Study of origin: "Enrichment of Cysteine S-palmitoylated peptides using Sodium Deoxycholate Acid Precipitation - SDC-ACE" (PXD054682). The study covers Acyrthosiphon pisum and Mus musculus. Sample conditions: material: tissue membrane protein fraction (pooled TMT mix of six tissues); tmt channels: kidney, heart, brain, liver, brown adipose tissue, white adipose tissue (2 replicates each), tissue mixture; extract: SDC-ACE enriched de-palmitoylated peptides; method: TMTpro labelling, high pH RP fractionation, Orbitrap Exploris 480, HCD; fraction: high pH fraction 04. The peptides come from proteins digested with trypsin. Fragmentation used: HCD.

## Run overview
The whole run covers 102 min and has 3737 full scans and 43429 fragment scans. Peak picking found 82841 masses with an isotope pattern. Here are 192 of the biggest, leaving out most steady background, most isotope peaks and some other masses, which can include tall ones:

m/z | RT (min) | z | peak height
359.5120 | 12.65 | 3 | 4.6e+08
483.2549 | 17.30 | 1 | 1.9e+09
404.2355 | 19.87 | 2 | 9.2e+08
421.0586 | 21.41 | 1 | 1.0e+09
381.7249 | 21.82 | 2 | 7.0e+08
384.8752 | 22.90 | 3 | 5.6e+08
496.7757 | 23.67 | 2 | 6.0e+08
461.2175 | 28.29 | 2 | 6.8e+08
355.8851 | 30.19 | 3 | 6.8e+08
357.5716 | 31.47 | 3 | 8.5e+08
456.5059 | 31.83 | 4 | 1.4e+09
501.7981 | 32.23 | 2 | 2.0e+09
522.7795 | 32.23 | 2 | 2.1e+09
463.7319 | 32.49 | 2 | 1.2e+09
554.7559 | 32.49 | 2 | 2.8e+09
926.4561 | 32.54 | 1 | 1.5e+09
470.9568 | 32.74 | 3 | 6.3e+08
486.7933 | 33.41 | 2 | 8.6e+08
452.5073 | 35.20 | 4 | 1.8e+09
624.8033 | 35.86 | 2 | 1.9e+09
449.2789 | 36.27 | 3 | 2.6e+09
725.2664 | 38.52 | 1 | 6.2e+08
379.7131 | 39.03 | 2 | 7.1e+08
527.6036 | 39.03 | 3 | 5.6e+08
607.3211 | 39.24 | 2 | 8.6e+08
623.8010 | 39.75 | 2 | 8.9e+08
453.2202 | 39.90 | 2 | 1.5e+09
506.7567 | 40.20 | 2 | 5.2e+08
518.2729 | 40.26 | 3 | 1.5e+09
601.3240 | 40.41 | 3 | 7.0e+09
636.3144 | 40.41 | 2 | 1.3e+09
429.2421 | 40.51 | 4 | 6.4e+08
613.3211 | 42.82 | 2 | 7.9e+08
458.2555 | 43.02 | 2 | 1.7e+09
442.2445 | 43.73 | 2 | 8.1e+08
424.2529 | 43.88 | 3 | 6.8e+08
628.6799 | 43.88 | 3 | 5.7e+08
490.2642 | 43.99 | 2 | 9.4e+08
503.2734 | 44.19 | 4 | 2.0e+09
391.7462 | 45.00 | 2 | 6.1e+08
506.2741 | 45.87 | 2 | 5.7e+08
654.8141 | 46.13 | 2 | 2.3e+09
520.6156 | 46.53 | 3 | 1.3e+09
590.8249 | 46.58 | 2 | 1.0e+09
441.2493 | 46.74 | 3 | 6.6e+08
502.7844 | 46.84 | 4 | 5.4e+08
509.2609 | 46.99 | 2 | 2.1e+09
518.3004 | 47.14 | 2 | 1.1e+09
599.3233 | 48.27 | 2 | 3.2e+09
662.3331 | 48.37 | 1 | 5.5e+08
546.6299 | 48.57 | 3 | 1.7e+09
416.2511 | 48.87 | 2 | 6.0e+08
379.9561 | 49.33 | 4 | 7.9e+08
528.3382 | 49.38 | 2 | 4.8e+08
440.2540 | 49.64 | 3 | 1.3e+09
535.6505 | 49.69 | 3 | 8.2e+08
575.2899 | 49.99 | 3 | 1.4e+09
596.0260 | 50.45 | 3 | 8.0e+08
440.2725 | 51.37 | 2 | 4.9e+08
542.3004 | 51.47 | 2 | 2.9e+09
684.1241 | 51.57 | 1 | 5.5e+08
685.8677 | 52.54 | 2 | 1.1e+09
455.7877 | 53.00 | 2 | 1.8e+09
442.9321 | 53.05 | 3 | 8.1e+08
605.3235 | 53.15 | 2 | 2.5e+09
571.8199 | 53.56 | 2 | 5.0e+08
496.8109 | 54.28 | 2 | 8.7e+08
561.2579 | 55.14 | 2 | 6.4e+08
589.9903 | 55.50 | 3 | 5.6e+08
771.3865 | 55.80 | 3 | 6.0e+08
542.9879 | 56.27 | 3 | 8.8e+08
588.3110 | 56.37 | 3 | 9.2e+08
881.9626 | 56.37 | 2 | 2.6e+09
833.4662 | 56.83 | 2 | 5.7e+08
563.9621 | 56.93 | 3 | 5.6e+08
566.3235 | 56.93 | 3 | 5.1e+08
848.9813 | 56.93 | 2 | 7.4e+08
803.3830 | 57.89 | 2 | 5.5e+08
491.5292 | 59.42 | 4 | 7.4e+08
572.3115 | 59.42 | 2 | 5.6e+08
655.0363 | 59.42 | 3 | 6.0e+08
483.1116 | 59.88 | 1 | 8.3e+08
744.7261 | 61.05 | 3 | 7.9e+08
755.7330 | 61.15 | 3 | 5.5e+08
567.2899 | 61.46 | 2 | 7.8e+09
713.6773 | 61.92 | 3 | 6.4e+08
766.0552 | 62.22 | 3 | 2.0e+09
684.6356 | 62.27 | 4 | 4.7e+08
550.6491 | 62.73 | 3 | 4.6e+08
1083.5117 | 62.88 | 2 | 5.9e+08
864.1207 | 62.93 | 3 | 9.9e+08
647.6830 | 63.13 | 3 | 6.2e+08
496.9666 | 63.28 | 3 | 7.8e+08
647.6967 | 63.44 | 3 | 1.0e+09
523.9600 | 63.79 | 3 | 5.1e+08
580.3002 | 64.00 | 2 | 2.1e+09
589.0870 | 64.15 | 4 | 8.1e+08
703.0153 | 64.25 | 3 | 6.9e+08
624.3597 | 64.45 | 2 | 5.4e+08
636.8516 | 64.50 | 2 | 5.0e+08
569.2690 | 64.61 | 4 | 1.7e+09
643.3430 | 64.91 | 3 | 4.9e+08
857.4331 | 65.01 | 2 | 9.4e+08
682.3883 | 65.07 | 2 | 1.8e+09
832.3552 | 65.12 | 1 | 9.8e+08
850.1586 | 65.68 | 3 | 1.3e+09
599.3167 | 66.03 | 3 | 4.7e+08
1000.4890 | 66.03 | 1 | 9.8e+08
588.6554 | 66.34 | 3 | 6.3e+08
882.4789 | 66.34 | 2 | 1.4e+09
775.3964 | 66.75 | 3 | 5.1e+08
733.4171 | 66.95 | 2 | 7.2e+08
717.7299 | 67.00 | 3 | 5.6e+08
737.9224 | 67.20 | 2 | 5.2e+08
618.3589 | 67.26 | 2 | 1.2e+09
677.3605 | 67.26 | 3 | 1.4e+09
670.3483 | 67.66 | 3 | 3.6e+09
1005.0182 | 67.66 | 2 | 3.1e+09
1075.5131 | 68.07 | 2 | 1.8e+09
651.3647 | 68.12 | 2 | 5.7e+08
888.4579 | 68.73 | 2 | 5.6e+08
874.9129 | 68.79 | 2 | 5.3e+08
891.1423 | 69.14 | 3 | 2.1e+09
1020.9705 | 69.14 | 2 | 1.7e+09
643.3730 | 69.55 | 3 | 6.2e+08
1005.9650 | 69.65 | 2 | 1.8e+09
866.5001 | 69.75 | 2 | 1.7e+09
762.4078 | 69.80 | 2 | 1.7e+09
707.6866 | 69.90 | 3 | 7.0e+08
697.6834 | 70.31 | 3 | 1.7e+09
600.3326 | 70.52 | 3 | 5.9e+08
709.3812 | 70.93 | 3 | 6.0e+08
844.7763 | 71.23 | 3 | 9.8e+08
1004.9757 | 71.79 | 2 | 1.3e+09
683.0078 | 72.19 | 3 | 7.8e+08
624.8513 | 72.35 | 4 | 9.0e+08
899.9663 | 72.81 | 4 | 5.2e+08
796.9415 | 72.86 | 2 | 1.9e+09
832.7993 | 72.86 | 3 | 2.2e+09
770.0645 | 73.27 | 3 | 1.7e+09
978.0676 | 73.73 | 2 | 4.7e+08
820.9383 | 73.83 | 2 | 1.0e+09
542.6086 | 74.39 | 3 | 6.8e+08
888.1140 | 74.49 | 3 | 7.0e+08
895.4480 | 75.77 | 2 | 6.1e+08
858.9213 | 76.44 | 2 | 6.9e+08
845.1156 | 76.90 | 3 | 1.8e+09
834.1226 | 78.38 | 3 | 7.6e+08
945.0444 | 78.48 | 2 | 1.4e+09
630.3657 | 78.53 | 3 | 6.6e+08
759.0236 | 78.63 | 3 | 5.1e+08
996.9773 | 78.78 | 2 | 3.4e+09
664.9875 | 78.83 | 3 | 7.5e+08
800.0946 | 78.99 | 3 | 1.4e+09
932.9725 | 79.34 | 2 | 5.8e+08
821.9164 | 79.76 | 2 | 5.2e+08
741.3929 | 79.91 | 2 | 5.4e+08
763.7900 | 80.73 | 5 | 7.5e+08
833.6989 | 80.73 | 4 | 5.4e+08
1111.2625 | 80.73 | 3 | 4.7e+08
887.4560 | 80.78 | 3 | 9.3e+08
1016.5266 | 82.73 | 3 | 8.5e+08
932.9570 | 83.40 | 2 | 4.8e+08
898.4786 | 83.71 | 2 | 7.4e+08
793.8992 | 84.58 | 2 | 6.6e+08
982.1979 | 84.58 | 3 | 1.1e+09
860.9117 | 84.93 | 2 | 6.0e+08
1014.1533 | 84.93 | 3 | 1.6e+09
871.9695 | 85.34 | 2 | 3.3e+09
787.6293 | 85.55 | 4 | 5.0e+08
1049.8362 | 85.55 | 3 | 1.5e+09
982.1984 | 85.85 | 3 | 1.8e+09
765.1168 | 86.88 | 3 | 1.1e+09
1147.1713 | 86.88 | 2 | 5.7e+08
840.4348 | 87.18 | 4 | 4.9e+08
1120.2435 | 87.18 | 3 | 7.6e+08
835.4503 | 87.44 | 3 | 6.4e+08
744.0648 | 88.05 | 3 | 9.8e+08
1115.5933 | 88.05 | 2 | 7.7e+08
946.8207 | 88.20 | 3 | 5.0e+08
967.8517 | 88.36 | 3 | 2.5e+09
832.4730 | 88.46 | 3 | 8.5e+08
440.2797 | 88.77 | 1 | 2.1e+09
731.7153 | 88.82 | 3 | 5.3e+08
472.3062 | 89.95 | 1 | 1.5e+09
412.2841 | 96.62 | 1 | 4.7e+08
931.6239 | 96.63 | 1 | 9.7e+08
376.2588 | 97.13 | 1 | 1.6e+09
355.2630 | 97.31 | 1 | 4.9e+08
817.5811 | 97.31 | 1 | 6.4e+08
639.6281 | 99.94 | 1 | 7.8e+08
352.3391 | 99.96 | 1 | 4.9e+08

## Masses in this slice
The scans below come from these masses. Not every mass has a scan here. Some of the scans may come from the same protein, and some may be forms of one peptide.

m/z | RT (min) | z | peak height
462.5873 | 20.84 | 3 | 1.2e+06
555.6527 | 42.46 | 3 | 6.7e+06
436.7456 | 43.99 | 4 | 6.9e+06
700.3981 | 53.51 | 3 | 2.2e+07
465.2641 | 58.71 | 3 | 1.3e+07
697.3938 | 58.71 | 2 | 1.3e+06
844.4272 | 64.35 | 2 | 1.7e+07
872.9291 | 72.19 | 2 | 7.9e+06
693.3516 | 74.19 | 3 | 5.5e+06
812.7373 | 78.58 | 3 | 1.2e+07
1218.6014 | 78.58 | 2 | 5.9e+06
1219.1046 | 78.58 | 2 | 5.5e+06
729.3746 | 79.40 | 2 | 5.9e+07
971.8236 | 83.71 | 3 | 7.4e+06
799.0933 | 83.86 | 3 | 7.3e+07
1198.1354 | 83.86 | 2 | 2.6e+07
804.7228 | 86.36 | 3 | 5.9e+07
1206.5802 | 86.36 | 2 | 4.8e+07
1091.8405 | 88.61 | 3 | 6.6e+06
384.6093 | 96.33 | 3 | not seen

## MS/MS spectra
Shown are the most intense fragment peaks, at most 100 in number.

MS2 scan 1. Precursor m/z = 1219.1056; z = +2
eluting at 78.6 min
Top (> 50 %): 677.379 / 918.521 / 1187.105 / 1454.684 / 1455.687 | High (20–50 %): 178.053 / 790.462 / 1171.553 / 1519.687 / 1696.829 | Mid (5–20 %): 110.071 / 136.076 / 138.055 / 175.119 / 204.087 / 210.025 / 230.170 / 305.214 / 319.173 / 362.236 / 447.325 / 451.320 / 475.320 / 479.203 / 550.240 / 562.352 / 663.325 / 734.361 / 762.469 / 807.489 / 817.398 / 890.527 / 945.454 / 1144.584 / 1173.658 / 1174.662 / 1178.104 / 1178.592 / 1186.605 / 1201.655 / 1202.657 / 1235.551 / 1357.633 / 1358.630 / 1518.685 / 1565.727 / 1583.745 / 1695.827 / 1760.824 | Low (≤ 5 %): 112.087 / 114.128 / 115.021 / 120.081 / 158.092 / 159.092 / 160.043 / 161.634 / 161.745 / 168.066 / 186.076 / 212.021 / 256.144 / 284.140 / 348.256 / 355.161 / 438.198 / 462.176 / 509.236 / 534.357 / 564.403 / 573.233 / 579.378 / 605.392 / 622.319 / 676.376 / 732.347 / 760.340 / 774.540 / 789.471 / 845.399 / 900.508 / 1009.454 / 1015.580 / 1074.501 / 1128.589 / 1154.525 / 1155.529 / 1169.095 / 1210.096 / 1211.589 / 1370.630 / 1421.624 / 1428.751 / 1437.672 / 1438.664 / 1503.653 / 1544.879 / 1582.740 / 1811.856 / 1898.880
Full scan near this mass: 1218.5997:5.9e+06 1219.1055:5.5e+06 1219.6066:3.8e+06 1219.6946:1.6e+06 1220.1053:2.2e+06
ID: (+304.21)-GLSDLQPWPEQM(+15.99)AIAC(+57.02)GSR with an M+1 precursor
Match confidence: 0.99
Also possible: none close
From: Dolichyl-phosphate beta-glucosyltransferase (Alg5, Q9DB25)
Peak assignments:
  112.087 immonium R-NH3
  158.092 y1-NH3
  159.092 immonium W
  175.119 y1
  305.214 intact tag
  319.173 y3
  355.161 int. PEQ
  362.236 b1
  447.325 a2
  462.176 y4-NH3
  475.320 b2
  479.203 y4
  534.357 a3
  550.240 y5
  562.352 b3
  573.233 int. PEQM(+15.99)A
  663.325 y6
  677.379 b4
  734.361 y7
  762.469 a5
  790.462 b5
  817.398 y8-CH4SO
  890.527 a6
  900.508 b6-H2O
  918.521 b6
  945.454 y9-CH4SO
  1009.454 y9
  1015.580 b7
  1074.501 y10-CH4SO
  1171.553 y11-CH4SO
  1173.658 a8
  1174.662 a8 M+1
  1186.605 parent-CH4SO 2+
  1187.105 parent-CH4SO 2+ M+1
  1201.655 b8
  1202.657 b8 M+1
  1210.096 parent-NH3 2+
  1235.551 y11
  1357.633 y12-CH4SO
  1358.630 y12-CH4SO M+1
  1421.624 y12
  1454.684 y13-CH4SO
  1455.687 y13-CH4SO M+1
  1518.685 y13
  1519.687 y13 M+1
  1582.740 y14-CH4SO
  1583.745 y14-CH4SO M+1
  1695.827 y15-CH4SO
  1696.829 y15-CH4SO M+1

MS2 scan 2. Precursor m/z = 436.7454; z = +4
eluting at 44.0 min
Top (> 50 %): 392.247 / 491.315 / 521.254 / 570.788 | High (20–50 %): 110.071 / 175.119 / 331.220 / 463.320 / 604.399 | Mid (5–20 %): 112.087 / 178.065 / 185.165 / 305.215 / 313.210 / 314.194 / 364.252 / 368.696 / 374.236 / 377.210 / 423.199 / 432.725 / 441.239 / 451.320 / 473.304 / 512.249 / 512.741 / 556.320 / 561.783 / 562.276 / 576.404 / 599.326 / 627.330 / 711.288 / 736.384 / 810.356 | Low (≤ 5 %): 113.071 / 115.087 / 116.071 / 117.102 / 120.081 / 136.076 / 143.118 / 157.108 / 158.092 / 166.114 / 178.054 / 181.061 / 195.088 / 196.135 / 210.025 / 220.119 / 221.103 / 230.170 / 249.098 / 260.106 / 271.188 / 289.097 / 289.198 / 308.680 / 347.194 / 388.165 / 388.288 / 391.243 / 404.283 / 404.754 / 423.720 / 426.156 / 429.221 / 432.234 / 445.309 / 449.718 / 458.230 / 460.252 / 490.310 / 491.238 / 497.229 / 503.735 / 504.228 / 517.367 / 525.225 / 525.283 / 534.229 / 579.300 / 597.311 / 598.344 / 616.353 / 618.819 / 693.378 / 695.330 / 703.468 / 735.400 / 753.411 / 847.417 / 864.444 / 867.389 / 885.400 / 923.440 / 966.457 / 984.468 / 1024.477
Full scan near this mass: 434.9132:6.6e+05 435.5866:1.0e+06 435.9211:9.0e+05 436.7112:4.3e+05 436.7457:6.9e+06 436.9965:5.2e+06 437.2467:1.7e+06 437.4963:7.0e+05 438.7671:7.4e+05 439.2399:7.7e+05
ID: (+304.21)-SVIVC(+57.02)QHGIDRR
Match confidence: 0.99
Also possible: none close
From: Bridge-like lipid transfer protein family member 1 (Bltp1, A2AAE1)
Peak assignments:
  110.071 immonium H
  112.087 immonium R-NH3
  157.108 y1-H2O
  158.092 y1-NH3
  166.114 y2 2+
  175.119 y1
  195.088 int. HG
  260.106 int. VC(+57.02)
  289.097 int. C(+57.02)Q
  305.215 intact tag
  308.680 y5 2+
  313.210 y2-H2O
  314.194 y2-NH3
  331.220 y2
  364.252 a1
  368.696 y6-NH3 2+
  377.210 y6 2+
  388.165 int. VC(+57.02)Q
  392.247 b1
  423.199 int. HGID
  426.156 int. C(+57.02)QH
  429.221 y3-NH3
  432.234 y7-H2O 2+
  432.725 y7-NH3 2+
  441.239 y7 2+
  463.320 a2
  473.304 b2-H2O
  491.315 b2
  512.249 y8-H2O 2+
  512.741 y8-NH3 2+
  521.254 y8 2+
  525.225 int. VC(+57.02)QH
  561.783 y9-H2O 2+
  562.276 y9-NH3 2+
  570.788 y9 2+
  576.404 a3
  598.344 y5-H2O
  599.326 y5-NH3
  604.399 b3
  616.353 y5
  618.819 y10-NH3 2+
  627.330 y10 2+
  703.468 b4
  735.400 y6-H2O
  736.384 y6-NH3
  753.411 y6
  864.444 y7-NH3
  1024.477 y8-NH3

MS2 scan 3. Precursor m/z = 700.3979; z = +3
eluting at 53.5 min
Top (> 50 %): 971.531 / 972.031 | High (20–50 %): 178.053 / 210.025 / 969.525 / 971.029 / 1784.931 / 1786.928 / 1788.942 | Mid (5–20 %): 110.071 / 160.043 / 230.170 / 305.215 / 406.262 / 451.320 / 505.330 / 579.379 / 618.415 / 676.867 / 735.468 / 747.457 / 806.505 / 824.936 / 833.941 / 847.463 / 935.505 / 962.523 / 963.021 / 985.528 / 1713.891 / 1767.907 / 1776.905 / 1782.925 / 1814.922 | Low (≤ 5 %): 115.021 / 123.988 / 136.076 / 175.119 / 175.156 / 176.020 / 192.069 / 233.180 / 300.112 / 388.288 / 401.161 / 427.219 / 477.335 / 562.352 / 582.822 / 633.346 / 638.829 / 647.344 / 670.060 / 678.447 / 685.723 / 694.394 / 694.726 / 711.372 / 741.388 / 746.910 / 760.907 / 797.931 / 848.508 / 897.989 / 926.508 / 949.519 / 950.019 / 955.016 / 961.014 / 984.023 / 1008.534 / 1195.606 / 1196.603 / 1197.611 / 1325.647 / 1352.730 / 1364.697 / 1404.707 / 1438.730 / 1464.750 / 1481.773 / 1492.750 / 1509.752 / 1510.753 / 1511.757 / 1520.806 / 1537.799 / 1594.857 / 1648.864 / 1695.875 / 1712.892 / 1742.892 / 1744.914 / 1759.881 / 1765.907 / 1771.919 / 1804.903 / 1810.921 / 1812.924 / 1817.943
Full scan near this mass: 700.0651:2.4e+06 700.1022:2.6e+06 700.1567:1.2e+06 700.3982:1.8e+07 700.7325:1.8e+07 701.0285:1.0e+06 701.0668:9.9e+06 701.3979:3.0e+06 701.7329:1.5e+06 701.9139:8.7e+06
ID: (+304.21)-TVIETC(+57.02)REAGVQK(+304.21)
Match confidence: 0.99
Also possible: none close
From: Sterol-4-alpha-carboxylate 3-dehydrogenase, decarboxylating (Nsdhl, Q9R1J0)
Peak assignments:
  305.215 intact tag
  406.262 b1
  451.320 y1
  477.335 a2
  505.330 b2
  562.352 y2-NH3
  579.379 y2
  582.822 b7 2+
  618.415 b3
  638.829 b8-NH3 2+
  647.344 b8 2+
  676.867 y9 2+
  678.447 y3
  694.394 parent-H2O 3+
  694.726 parent-NH3 3+
  711.372 b10 2+
  735.468 y4
  741.388 y10 2+
  747.457 b4
  760.907 b11 2+
  797.931 y11 2+
  806.505 y5
  824.936 b12 2+
  847.463 y12 2+
  848.508 b5
  1008.534 b6
  1352.730 y9
  1404.707 b10-NH3
  1464.750 y10-NH3
  1481.773 y10
  1520.806 b11
  1594.857 y11
  1648.864 b12

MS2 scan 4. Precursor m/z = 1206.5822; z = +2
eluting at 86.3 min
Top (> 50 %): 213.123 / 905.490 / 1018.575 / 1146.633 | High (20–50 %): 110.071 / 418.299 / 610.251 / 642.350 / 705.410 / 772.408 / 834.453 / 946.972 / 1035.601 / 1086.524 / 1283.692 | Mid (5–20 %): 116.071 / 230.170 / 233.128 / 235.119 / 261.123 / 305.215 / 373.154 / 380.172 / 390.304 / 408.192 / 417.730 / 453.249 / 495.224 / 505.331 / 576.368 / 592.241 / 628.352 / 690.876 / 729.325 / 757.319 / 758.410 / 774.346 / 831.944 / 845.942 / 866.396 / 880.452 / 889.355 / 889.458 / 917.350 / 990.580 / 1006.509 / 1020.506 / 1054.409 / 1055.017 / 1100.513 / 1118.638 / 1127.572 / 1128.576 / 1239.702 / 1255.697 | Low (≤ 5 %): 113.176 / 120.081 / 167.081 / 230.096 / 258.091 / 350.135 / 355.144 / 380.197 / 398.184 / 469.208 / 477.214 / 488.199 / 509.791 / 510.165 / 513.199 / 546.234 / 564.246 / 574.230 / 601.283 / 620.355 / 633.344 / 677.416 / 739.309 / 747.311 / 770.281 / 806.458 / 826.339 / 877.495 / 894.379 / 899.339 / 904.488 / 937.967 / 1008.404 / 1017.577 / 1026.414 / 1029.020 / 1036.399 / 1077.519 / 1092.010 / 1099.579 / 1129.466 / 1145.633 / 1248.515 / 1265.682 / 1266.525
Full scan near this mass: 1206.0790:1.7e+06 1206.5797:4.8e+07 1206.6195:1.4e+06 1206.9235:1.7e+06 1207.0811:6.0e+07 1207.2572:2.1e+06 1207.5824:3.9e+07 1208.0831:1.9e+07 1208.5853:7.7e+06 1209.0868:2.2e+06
ID: (+304.21)-ISAEEALQHPYFSDFC(+57.02)PP
Match confidence: 0.99
Also possible: none close
From: Cyclin-dependent kinase 5 (Cdk5, P49615)
Peak assignments:
  110.071 immonium H
  116.071 y1
  120.081 immonium F
  213.123 y2
  230.096 int. C(+57.02)P-CO
  233.128 int. PY-CO
  235.119 int. HP
  258.091 int. C(+57.02)P
  261.123 int. PY
  305.215 intact tag
  350.135 int. FSD
  355.144 y3-H2O
  373.154 y3
  390.304 a1
  398.184 int. HPY
  408.192 int. PYF
  418.299 b1
  495.224 int. PYFS
  505.331 b2
  510.165 int. SDFC(+57.02)
  513.199 int. YFSD
  576.368 b3
  610.251 int. PYFSD
  633.344 b9-H2O 2+
  642.350 b9 2+
  677.416 a4
  690.876 b10 2+
  705.410 b4
  757.319 int. PYFSDF
  772.408 b11 2+
  806.458 a5
  834.453 b5
  845.942 b12 2+
  877.495 a6
  880.452 b13-H2O 2+
  889.458 b13 2+
  905.490 b6
  937.967 b14-H2O 2+
  946.972 b14 2+
  990.580 a7
  1018.575 b7
  1020.506 b15 2+
  1092.010 b16-NH3 2+
  1100.513 b16 2+
  1118.638 a8
  1129.466 y9
  1146.633 b8
  1248.515 y10-H2O
  1255.697 a9
  1265.682 b9-H2O
  1266.525 y10
  1283.692 b9

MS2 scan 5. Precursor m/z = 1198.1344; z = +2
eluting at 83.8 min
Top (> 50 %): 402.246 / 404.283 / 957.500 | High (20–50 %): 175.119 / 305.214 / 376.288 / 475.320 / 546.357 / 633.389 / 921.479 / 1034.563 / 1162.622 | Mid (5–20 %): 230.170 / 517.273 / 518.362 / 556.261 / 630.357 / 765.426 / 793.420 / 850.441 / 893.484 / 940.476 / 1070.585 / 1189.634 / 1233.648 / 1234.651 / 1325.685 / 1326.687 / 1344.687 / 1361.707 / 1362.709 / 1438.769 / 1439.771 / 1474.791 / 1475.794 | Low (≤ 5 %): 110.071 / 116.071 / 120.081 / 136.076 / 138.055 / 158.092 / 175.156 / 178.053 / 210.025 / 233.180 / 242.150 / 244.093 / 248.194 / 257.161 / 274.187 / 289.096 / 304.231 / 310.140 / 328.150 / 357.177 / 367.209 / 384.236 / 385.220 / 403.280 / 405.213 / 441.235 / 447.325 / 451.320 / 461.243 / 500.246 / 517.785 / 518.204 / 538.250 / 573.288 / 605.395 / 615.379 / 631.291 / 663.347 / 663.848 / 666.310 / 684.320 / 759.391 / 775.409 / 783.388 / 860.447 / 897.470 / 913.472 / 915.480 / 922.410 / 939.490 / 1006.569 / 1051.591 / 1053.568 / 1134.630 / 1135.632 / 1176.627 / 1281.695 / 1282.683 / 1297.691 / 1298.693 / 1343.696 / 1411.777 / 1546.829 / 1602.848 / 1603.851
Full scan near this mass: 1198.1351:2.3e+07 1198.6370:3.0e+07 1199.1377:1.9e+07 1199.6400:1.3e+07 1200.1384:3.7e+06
ID: (+304.21)-VAASC(+57.02)GAIQYIPTELDQVR
Match confidence: 0.99
Also possible: none close
From: Eukaryotic translation initiation factor 3 subunit M (Eif3m, Q99JX4)
Peak assignments:
  136.076 immonium Y
  158.092 y1-NH3
  175.119 y1
  242.150 int. IQ
  244.093 int. DQ
  257.161 y2-NH3
  274.187 y2
  289.096 int. C(+57.02)GA
  305.214 intact tag
  310.140 int. PTE-H2O
  328.150 int. PTE
  357.177 int. LDQ
  376.288 a1
  384.236 y3-H2O
  385.220 y3-NH3
  402.246 y3
  404.283 b1
  405.213 int. IQY
  441.235 int. IPTE
  447.325 a2
  475.320 b2
  500.246 y4-NH3
  517.273 y4
  518.362 a3
  546.357 b3
  556.261 int. PTELD
  605.395 a4
  615.379 b4-H2O
  630.357 y5
  633.389 b4
  684.320 int. PTELDQ
  765.426 a5
  775.409 b5-H2O
  793.420 b5
  850.441 b6
  860.447 y7
  893.484 a7
  921.479 b7
  939.490 y8-H2O
  940.476 y8-NH3
  957.500 y8
  1006.569 a8
  1034.563 b8
  1070.585 y9
  1134.630 a9
  1135.632 a9 M+1
  1162.622 b9
  1233.648 y10
  1234.651 y10 M+1
  1297.691 a10
  1298.693 a10 M+1
  1325.685 b10
  1326.687 b10 M+1
  1343.696 y11-H2O
  1344.687 y11-NH3
  1361.707 y11
  1362.709 y11 M+1
  1438.769 b11
  1439.771 b11 M+1
  1474.791 y12
  1475.794 y12 M+1
  1602.848 y14

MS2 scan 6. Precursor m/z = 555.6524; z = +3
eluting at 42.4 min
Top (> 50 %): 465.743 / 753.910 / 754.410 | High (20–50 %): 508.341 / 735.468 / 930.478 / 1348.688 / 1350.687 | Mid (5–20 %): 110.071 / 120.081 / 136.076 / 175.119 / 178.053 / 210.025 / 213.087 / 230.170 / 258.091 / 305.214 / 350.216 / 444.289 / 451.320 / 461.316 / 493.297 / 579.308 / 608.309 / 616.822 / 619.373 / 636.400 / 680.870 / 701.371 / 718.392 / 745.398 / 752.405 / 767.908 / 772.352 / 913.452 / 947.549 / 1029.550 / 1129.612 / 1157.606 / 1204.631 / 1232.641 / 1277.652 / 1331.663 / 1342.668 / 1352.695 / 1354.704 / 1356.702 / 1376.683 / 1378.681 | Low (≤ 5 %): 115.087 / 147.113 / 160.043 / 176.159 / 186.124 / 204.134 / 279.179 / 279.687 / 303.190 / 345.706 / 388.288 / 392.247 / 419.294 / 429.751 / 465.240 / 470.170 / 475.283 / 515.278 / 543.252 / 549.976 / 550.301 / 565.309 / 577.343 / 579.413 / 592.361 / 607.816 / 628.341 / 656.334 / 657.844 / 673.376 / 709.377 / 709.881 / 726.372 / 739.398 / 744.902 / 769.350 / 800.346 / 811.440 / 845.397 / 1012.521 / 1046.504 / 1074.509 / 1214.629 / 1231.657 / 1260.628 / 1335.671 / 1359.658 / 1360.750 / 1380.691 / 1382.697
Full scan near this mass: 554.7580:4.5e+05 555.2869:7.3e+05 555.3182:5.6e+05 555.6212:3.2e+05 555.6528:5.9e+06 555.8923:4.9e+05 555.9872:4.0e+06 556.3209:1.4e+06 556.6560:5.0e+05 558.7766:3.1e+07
ID: (+304.21)-RPC(+57.02)PDVQGK(+304.21)
Match confidence: 0.99
Also possible: none close
From: Propionate--CoA ligase (Acss2, A2AQN4)
Peak assignments:
  279.687 b2 2+
  305.214 intact tag
  451.320 y1
  461.316 b1
  465.743 b5 2+
  470.170 int. PC(+57.02)PD
  508.341 y2
  515.278 b6 2+
  549.976 parent-NH3 3+
  579.308 b7 2+
  607.816 b8 2+
  619.373 y3-NH3
  636.400 y3
  701.371 b3-NH3
  718.392 b3
  735.468 y4
  913.452 b5-NH3
  930.478 b5
  947.549 y6
  1012.521 b6-NH3
  1029.550 b6
  1129.612 a7
  1157.606 b7
  1204.631 y8
  1214.629 b8

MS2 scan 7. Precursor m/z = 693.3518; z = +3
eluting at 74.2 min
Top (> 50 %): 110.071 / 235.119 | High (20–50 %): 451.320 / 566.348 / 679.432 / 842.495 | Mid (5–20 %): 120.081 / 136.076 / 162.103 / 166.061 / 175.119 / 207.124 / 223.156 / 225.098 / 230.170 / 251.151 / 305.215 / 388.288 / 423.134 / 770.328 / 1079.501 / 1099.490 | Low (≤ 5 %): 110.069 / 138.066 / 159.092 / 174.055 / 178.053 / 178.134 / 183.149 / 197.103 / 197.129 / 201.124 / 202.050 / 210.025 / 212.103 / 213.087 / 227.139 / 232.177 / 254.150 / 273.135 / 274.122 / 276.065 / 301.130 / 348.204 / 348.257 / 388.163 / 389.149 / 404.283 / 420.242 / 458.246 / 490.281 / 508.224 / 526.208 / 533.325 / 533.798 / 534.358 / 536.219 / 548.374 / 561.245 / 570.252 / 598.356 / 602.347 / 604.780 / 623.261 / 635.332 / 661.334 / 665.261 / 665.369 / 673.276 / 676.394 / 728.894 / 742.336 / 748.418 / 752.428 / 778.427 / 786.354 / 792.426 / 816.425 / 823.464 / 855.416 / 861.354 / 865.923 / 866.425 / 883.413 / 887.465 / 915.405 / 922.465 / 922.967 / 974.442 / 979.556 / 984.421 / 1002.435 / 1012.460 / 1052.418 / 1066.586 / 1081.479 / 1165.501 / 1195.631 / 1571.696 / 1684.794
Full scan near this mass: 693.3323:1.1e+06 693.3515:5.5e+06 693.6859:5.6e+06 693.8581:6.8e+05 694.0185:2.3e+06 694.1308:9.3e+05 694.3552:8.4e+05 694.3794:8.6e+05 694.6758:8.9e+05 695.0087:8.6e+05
ID: no confident match

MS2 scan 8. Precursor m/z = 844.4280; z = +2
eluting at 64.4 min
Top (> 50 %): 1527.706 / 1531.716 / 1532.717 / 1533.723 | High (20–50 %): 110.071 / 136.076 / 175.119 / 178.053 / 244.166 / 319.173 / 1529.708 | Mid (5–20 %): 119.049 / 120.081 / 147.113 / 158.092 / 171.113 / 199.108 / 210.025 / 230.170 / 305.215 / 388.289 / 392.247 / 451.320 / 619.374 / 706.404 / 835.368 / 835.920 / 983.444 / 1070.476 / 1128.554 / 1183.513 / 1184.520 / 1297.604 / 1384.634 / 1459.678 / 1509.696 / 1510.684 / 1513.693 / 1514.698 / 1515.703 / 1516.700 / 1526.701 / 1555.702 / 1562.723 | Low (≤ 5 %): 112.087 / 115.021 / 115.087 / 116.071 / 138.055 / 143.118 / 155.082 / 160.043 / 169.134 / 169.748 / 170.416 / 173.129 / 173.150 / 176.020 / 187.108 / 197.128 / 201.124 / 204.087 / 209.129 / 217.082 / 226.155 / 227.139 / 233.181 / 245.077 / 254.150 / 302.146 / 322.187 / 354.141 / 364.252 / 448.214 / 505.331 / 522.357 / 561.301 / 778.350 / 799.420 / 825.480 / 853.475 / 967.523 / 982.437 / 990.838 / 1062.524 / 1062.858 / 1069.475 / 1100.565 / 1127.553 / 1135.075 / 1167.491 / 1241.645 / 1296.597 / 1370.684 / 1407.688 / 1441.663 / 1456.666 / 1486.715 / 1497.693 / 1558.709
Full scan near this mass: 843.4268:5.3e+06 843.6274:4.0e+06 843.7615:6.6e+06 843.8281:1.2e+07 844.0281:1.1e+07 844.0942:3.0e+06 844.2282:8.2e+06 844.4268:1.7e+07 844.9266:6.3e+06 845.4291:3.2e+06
ID: (+304.21)-SLNSFGGC(+57.02)LEGSR
Match confidence: 0.99
Also possible: none close
Peak assignments:
  112.087 immonium R-NH3
  120.081 immonium F
  158.092 y1-NH3
  175.119 y1
  302.146 y3-NH3
  305.215 intact tag
  319.173 y3
  364.252 a1
  392.247 b1
  448.214 y4
  505.331 b2
  561.301 y5
  619.374 b3
  706.404 b4
  778.350 y7
  825.480 a5
  835.368 y8
  835.920 parent-NH3 2+
  853.475 b5
  967.523 b7
  982.437 y9
  1069.475 y10
  1127.553 b8
  1183.513 y11
  1296.597 y12

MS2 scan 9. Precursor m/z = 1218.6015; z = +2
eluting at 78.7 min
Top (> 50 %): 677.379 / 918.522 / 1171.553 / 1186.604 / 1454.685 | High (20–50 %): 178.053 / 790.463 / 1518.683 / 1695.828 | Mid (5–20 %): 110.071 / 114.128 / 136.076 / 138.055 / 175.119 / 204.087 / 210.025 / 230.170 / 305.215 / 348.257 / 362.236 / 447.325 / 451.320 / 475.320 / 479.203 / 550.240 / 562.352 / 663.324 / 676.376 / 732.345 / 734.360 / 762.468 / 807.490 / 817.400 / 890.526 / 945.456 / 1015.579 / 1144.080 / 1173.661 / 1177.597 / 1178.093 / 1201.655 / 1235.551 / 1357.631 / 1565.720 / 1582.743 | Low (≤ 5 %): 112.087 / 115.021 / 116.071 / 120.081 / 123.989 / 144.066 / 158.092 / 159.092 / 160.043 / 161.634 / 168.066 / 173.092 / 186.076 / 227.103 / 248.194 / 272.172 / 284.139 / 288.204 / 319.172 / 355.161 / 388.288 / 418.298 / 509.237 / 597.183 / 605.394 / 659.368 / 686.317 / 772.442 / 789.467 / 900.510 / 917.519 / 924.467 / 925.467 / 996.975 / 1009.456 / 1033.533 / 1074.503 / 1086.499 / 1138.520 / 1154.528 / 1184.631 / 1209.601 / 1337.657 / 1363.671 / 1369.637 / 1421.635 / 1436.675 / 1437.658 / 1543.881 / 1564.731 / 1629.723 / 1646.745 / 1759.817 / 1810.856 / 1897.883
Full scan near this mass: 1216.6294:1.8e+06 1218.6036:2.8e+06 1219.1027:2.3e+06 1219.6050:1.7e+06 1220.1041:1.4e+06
ID: (+304.21)-GLSDLQPWPEQM(+15.99)AIAC(+57.02)GSR
Match confidence: 0.99
Also possible: none close
From: Dolichyl-phosphate beta-glucosyltransferase (Alg5, Q9DB25)
Peak assignments:
  112.087 immonium R-NH3
  158.092 y1-NH3
  159.092 immonium W
  175.119 y1
  227.103 int. PE
  284.139 int. PW
  305.215 intact tag
  319.172 y3
  355.161 int. PEQ
  362.236 b1
  447.325 a2
  475.320 b2
  479.203 y4
  550.240 y5
  562.352 b3
  659.368 b4-H2O
  663.324 y6
  677.379 b4
  686.317 int. PEQM(+15.99)AI
  734.360 y7
  762.468 a5
  790.463 b5
  817.400 y8-CH4SO
  890.526 a6
  900.510 b6-H2O
  918.522 b6
  945.456 y9-CH4SO
  1009.456 y9
  1015.579 b7
  1074.503 y10-CH4SO
  1171.553 y11-CH4SO
  1173.661 a8
  1184.631 b8-NH3
  1186.604 parent-CH4SO 2+
  1201.655 b8
  1209.601 parent-H2O 2+
  1235.551 y11
  1357.631 y12-CH4SO
  1421.635 y12
  1454.685 y13-CH4SO
  1518.683 y13
  1582.743 y14-CH4SO
  1629.723 y14-NH3
  1646.745 y14
  1695.828 y15-CH4SO
  1759.817 y15
  1810.856 y16-CH4SO
  1897.883 y17-CH4SO

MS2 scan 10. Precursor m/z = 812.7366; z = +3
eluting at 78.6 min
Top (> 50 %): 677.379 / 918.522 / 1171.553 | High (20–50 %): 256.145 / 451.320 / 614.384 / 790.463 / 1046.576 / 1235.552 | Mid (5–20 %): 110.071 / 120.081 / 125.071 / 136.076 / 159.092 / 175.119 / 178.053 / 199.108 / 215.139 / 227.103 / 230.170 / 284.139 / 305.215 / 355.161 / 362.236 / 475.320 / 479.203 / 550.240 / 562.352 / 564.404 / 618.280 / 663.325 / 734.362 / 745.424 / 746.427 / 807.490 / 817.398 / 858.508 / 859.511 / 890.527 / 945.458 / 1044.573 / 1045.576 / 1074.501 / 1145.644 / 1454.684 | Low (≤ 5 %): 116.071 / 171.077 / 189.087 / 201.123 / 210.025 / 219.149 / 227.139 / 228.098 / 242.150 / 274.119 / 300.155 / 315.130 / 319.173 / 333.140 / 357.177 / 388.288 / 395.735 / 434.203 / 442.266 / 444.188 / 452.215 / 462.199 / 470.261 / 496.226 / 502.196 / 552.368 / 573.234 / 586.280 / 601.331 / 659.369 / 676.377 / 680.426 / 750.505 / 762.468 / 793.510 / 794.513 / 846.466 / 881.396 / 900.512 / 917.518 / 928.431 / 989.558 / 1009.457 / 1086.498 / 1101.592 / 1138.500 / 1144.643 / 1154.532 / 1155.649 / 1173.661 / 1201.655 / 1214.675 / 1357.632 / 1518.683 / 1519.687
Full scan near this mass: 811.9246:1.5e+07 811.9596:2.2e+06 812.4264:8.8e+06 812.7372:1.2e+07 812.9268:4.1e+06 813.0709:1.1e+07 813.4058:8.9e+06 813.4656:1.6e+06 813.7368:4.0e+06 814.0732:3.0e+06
The same neutral mass as scan 9, in a different charge state and at about the same time. Shared peaks include scan 9's y3, y4, y5, y6, y7, y9, y11 and y13.
ID: (+304.21)-GLSDLQPWPEQM(+15.99)AIAC(+57.02)GSR
Match confidence: 0.99
Also possible: none close
From: Dolichyl-phosphate beta-glucosyltransferase (Alg5, Q9DB25)
Peak assignments:
  159.092 immonium W
  175.119 y1
  305.215 intact tag
  319.173 y3
  355.161 int. PEQ
  357.177 int. DLQ
  362.236 b1
  475.320 b2
  479.203 y4
  496.226 y9-H2O 2+
  502.196 int. PEQM(+15.99)
  550.240 y5
  562.352 b3
  573.234 int. PEQM(+15.99)A
  586.280 y11-CH4SO 2+
  618.280 y11 2+
  659.369 b4-H2O
  663.325 y6
  677.379 b4
  734.362 y7
  762.468 a5
  790.463 b5
  817.398 y8-CH4SO
  881.396 y8
  890.527 a6
  900.512 b6-H2O
  918.522 b6
  945.458 y9-CH4SO
  1009.457 y9
  1074.501 y10-CH4SO
  1138.500 y10
  1171.553 y11-CH4SO
  1173.661 a8
  1201.655 b8
  1235.552 y11
  1357.632 y12-CH4SO
  1454.684 y13-CH4SO
  1518.683 y13
  1519.687 y13 M+1

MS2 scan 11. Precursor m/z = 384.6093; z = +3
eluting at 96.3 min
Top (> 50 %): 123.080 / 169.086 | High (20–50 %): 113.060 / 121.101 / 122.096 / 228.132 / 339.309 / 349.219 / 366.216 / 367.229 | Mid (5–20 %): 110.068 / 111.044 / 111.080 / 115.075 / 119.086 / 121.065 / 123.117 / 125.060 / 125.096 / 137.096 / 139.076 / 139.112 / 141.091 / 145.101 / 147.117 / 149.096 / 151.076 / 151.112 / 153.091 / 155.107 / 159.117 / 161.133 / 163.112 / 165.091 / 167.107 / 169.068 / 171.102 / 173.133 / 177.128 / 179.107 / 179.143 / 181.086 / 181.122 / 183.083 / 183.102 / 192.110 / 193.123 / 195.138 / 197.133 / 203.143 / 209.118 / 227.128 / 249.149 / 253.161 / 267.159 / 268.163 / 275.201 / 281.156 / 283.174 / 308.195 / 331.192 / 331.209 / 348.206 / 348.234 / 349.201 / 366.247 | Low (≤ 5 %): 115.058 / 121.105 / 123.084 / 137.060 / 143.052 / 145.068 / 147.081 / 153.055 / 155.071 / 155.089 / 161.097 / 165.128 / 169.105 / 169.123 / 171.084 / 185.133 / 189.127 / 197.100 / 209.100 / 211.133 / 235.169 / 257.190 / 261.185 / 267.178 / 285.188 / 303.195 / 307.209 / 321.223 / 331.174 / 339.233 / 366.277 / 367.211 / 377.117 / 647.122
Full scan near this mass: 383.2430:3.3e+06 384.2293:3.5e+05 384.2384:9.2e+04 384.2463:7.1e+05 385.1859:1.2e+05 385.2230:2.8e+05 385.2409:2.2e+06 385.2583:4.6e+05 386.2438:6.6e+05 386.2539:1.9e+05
ID: unassigned

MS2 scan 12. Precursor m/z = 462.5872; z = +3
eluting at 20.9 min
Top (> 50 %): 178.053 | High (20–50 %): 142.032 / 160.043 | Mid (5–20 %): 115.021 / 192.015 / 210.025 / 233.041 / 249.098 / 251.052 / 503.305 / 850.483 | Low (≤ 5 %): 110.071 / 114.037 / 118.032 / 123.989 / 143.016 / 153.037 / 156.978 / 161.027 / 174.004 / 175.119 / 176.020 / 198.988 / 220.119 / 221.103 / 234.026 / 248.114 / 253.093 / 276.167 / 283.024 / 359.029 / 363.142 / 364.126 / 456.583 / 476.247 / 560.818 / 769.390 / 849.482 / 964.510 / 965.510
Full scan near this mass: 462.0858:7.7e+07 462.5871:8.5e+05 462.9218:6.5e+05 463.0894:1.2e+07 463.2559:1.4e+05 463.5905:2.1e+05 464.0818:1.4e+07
ID: QHDPK(+304.21)AETR
Match confidence: 0.90
Also possible: none close
From: Bridge-like lipid transfer protein family member 1 (Bltp1, A2AAE1)
Peak assignments:
  110.071 immonium H
  175.119 y1
  248.114 b2-H2O
  249.098 b2-NH3
  276.167 y2
  363.142 b3-H2O
  364.126 b3-NH3
  456.583 parent-H2O 3+
  476.247 y4
  503.305 y6 2+
  560.818 y7 2+
  964.510 b6-NH3
  965.510 b6-NH3 M+1

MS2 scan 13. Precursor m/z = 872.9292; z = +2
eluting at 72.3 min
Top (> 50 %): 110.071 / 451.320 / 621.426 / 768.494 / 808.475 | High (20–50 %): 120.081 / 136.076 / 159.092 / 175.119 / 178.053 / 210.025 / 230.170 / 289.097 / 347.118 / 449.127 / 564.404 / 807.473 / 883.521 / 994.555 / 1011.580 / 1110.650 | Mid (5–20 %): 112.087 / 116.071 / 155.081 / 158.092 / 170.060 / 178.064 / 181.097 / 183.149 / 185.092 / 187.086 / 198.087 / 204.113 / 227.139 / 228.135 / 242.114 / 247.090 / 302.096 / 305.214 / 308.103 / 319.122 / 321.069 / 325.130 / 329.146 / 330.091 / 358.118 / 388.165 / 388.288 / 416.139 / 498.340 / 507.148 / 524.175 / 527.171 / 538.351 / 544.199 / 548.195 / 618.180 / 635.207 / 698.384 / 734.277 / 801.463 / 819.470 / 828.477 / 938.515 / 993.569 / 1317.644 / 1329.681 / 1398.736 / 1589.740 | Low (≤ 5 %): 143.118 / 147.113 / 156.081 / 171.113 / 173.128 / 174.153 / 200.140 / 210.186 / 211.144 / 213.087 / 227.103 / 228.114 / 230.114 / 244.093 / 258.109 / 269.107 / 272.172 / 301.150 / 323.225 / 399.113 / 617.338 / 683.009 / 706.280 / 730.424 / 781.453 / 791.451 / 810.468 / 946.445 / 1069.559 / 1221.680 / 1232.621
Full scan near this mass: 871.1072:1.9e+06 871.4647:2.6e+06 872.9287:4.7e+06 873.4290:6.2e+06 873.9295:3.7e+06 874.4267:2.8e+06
ID: WC(+57.02)C(+57.02)QVQDFGLK(+304.21)
Match confidence: 0.99
Also possible: none close
From: F-box/LRR-repeat protein 16 (Fbxl16, A2RT62)
Peak assignments:
  120.081 immonium F
  159.092 immonium W
  305.214 intact tag
  319.122 a2
  347.118 b2
  388.165 int. C(+57.02)QV
  449.127 int. C(+57.02)C(+57.02)Q
  451.320 y1
  507.148 b3
  548.195 int. C(+57.02)C(+57.02)QV
  564.404 y2
  618.180 b4-NH3
  621.426 y3
  635.207 b4
  706.280 a5
  734.277 b5
  768.494 y4
  883.521 y5
  993.569 y6-H2O
  994.555 y6-NH3
  1011.580 y6
  1110.650 y7
  1221.680 y8-NH3
  1398.736 y9

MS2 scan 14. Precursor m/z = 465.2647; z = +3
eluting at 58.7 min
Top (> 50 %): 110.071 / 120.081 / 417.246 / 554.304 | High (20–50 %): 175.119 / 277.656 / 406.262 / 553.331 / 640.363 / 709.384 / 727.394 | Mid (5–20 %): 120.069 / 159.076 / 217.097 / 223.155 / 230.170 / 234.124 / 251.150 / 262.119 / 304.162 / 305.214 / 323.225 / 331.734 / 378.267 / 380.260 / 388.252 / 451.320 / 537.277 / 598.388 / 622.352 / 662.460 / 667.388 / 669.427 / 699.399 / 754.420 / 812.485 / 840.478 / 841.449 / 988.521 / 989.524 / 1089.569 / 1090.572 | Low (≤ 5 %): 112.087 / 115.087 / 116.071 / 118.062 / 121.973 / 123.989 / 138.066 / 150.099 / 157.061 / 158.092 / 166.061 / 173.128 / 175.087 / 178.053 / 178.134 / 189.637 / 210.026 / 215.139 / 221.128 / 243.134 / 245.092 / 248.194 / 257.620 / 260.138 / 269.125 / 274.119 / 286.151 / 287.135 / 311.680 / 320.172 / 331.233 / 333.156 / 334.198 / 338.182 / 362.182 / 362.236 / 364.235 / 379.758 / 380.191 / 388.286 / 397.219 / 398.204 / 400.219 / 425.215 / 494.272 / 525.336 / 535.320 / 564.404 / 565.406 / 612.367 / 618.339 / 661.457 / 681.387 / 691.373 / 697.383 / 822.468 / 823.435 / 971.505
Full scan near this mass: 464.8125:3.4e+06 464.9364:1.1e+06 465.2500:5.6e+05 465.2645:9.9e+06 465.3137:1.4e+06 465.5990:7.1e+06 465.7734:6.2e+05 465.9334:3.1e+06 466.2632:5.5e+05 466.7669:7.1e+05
ID: (+304.21)-TFSSLHIER
Match confidence: 0.99
Also possible: none close
From: Dolichyl-phosphate beta-glucosyltransferase (Alg5, Q9DB25)
Peak assignments:
  110.071 immonium H
  112.087 immonium R-NH3
  120.081 immonium F
  158.092 y1-NH3
  175.119 y1
  215.139 int. IE-CO
  223.155 int. LH-CO
  243.134 int. IE
  251.150 int. LH
  277.656 y4 2+
  286.151 y2-H2O
  287.135 y2-NH3
  304.162 y2
  305.214 intact tag
  320.172 int. SLH-H2O
  334.198 y5 2+
  338.182 int. SLH
  362.182 int. HIE-H2O
  364.235 int. LHI
  378.267 a1
  380.191 int. HIE
  400.219 y3-NH3
  406.262 b1
  417.246 y3
  425.215 int. SSLH
  525.336 a2
  535.320 b2-H2O
  537.277 y4-NH3
  553.331 b2
  554.304 y4
  612.367 a3
  622.352 b3-H2O
  640.363 b3
  667.388 y5
  699.399 a4
  709.384 b4-H2O
  727.394 b4
  754.420 y6
  812.485 a5
  822.468 b5-H2O
  823.435 y7-H2O
  840.478 b5
  841.449 y7
  988.521 y8
  989.524 y8 M+1

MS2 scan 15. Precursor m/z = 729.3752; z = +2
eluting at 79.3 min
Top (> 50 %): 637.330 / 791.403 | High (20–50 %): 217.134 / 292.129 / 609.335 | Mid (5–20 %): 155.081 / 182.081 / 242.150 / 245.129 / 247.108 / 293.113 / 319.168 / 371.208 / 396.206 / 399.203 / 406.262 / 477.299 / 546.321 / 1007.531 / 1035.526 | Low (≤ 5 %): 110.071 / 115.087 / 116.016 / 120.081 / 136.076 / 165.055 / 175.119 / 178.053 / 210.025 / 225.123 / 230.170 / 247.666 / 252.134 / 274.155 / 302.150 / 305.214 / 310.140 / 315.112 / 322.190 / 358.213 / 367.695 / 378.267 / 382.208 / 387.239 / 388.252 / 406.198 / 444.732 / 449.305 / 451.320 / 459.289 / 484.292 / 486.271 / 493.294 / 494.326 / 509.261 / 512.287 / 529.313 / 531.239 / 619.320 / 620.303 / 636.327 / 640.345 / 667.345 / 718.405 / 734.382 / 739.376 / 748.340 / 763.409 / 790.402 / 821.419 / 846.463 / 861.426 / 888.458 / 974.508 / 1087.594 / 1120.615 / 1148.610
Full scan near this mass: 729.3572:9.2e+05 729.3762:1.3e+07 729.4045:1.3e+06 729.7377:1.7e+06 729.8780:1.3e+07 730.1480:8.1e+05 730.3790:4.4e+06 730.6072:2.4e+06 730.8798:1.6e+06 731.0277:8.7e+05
ID: (+304.21)-TAC(+57.02)PGPFLQY
Match confidence: 0.99
Also possible: none close
From: Propionate--CoA ligase (Acss2, A2AQN4)
Peak assignments:
  120.081 immonium F
  136.076 immonium Y
  155.081 int. PG
  182.081 y1
  217.134 int. PF-CO
  242.150 int. LQ
  245.129 int. PF
  252.134 int. PGP
  292.129 y2-H2O
  293.113 y2-NH3
  302.150 int. GPF
  305.214 intact tag
  310.140 y2
  315.112 int. C(+57.02)PG
  358.213 int. PFL
  378.267 a1
  399.203 int. PGPF
  406.198 y3-NH3
  406.262 b1
  449.305 a2
  459.289 b2-H2O
  477.299 b2
  486.271 int. PFLQ
  512.287 int. PGPFL
  609.335 a3
  619.320 b3-H2O
  637.330 b3
  640.345 int. PGPFLQ
  667.345 y5
  734.382 b4
  763.409 a5
  791.403 b5
  821.419 y7
  888.458 b6
  1007.531 a7
  1035.526 b7
  1120.615 a8
  1148.610 b8

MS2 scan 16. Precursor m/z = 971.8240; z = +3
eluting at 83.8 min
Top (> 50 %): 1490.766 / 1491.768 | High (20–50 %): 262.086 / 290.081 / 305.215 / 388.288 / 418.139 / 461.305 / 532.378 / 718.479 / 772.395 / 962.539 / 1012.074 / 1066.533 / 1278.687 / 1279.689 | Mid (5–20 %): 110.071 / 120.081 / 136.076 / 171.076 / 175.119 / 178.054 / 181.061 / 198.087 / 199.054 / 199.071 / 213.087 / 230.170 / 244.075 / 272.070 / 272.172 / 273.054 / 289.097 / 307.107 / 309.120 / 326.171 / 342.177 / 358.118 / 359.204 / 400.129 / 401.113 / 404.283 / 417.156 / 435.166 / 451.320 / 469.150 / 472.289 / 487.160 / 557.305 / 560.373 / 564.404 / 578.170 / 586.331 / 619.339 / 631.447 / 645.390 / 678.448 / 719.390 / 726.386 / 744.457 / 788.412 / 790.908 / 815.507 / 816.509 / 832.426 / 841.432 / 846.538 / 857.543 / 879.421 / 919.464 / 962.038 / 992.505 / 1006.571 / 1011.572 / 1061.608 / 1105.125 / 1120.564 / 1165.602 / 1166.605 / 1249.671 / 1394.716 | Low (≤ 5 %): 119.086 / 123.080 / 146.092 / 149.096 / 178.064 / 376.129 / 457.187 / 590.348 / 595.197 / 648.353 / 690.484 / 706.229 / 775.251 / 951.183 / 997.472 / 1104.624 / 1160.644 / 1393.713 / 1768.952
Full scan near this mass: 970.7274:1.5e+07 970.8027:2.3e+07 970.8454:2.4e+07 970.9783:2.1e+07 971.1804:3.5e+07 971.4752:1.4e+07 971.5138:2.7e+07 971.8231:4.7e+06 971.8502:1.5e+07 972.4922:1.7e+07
ID: C(+57.02)EQC(+57.02)QSVVK(+304.21)PDIVFFGENLPSR
Match confidence: 0.99
Also possible: none close
From: NAD-dependent protein deacetylase sirtuin-2 (Sirt2, Q8VDQ8)
Peak assignments:
  120.081 immonium F
  175.119 y1
  262.086 a2
  272.070 b2-H2O
  290.081 b2
  305.215 intact tag
  326.171 int. PDI
  342.177 y3-NH3
  358.118 int. C(+57.02)QS-H2O
  359.204 y3
  376.129 int. C(+57.02)QS
  400.129 b3-H2O
  401.113 b3-NH3
  417.156 int. QC(+57.02)Q
  418.139 b3
  472.289 y4
  578.170 b4
  586.331 y5
  631.447 int. VVK(+304.21)
  645.390 int. K(+304.21)PD
  706.229 b5
  718.479 int. SVVK(+304.21)
  744.457 int. VK(+304.21)PD
  772.395 y7
  775.251 b6-H2O
  919.464 y8
  962.038 y14 2+
  962.539 y14 2+ M+1
  1011.572 y15 2+
  1066.533 y9
  1104.624 y17 2+
  1165.602 y10
  1166.605 y10 M+1
  1278.687 y11
  1279.689 y11 M+1
  1393.713 y12
  1394.716 y12 M+1
  1490.766 y13
  1491.768 y13 M+1

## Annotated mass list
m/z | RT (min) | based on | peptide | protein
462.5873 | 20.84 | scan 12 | QHDPK(+304.21)AETR | Bltp1
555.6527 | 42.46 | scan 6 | (+304.21)-RPC(+57.02)PDVQGK(+304.21) | Acss2
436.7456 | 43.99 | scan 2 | (+304.21)-SVIVC(+57.02)QHGIDRR | Bltp1
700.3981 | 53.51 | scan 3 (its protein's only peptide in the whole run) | (+304.21)-TVIETC(+57.02)REAGVQK(+304.21) | Nsdhl (rests on one peptide)
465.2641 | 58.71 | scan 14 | (+304.21)-TFSSLHIER | Alg5
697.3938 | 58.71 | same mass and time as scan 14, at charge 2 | (+304.21)-TFSSLHIER | Alg5
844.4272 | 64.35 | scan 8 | (+304.21)-SLNSFGGC(+57.02)LEGSR | -
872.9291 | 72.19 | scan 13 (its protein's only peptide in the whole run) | WC(+57.02)C(+57.02)QVQDFGLK(+304.21) | Fbxl16 (rests on one peptide)
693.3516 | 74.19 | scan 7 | unlabelled | -
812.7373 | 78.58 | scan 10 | (+304.21)-GLSDLQPWPEQM(+15.99)AIAC(+57.02)GSR | Alg5
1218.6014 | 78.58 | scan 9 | (+304.21)-GLSDLQPWPEQM(+15.99)AIAC(+57.02)GSR | Alg5
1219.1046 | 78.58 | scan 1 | (+304.21)-GLSDLQPWPEQM(+15.99)AIAC(+57.02)GSR with an M+1 precursor | Alg5
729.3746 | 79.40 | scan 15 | (+304.21)-TAC(+57.02)PGPFLQY | Acss2
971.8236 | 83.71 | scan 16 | C(+57.02)EQC(+57.02)QSVVK(+304.21)PDIVFFGENLPSR | Sirt2
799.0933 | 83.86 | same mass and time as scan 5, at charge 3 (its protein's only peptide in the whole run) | (+304.21)-VAASC(+57.02)GAIQYIPTELDQVR | Eif3m (rests on one peptide)
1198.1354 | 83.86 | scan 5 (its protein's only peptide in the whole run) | (+304.21)-VAASC(+57.02)GAIQYIPTELDQVR | Eif3m (rests on one peptide)
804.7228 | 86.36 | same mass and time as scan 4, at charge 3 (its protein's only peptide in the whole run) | (+304.21)-ISAEEALQHPYFSDFC(+57.02)PP | Cdk5 (rests on one peptide)
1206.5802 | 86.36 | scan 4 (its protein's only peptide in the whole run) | (+304.21)-ISAEEALQHPYFSDFC(+57.02)PP | Cdk5 (rests on one peptide)
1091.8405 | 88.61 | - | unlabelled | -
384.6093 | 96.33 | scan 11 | unlabelled | -

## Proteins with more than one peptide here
- Scans 1, 9, 10 and 14: 2 peptides of Dolichyl-phosphate beta-glucosyltransferase (Alg5, Q9DB25). These scans cover residues 179-197 and 249-257 of its 324 residues.
- Scans 2 and 12: 2 peptides of Bridge-like lipid transfer protein family member 1 (Bltp1, A2AAE1). These scans cover residues 118-126 and 958-969 of its 5005 residues.
- Scans 6 and 15: 2 peptides of Propionate--CoA ligase (Acss2, A2AQN4). These scans cover residues 73-82 and 272-280 of its 714 residues.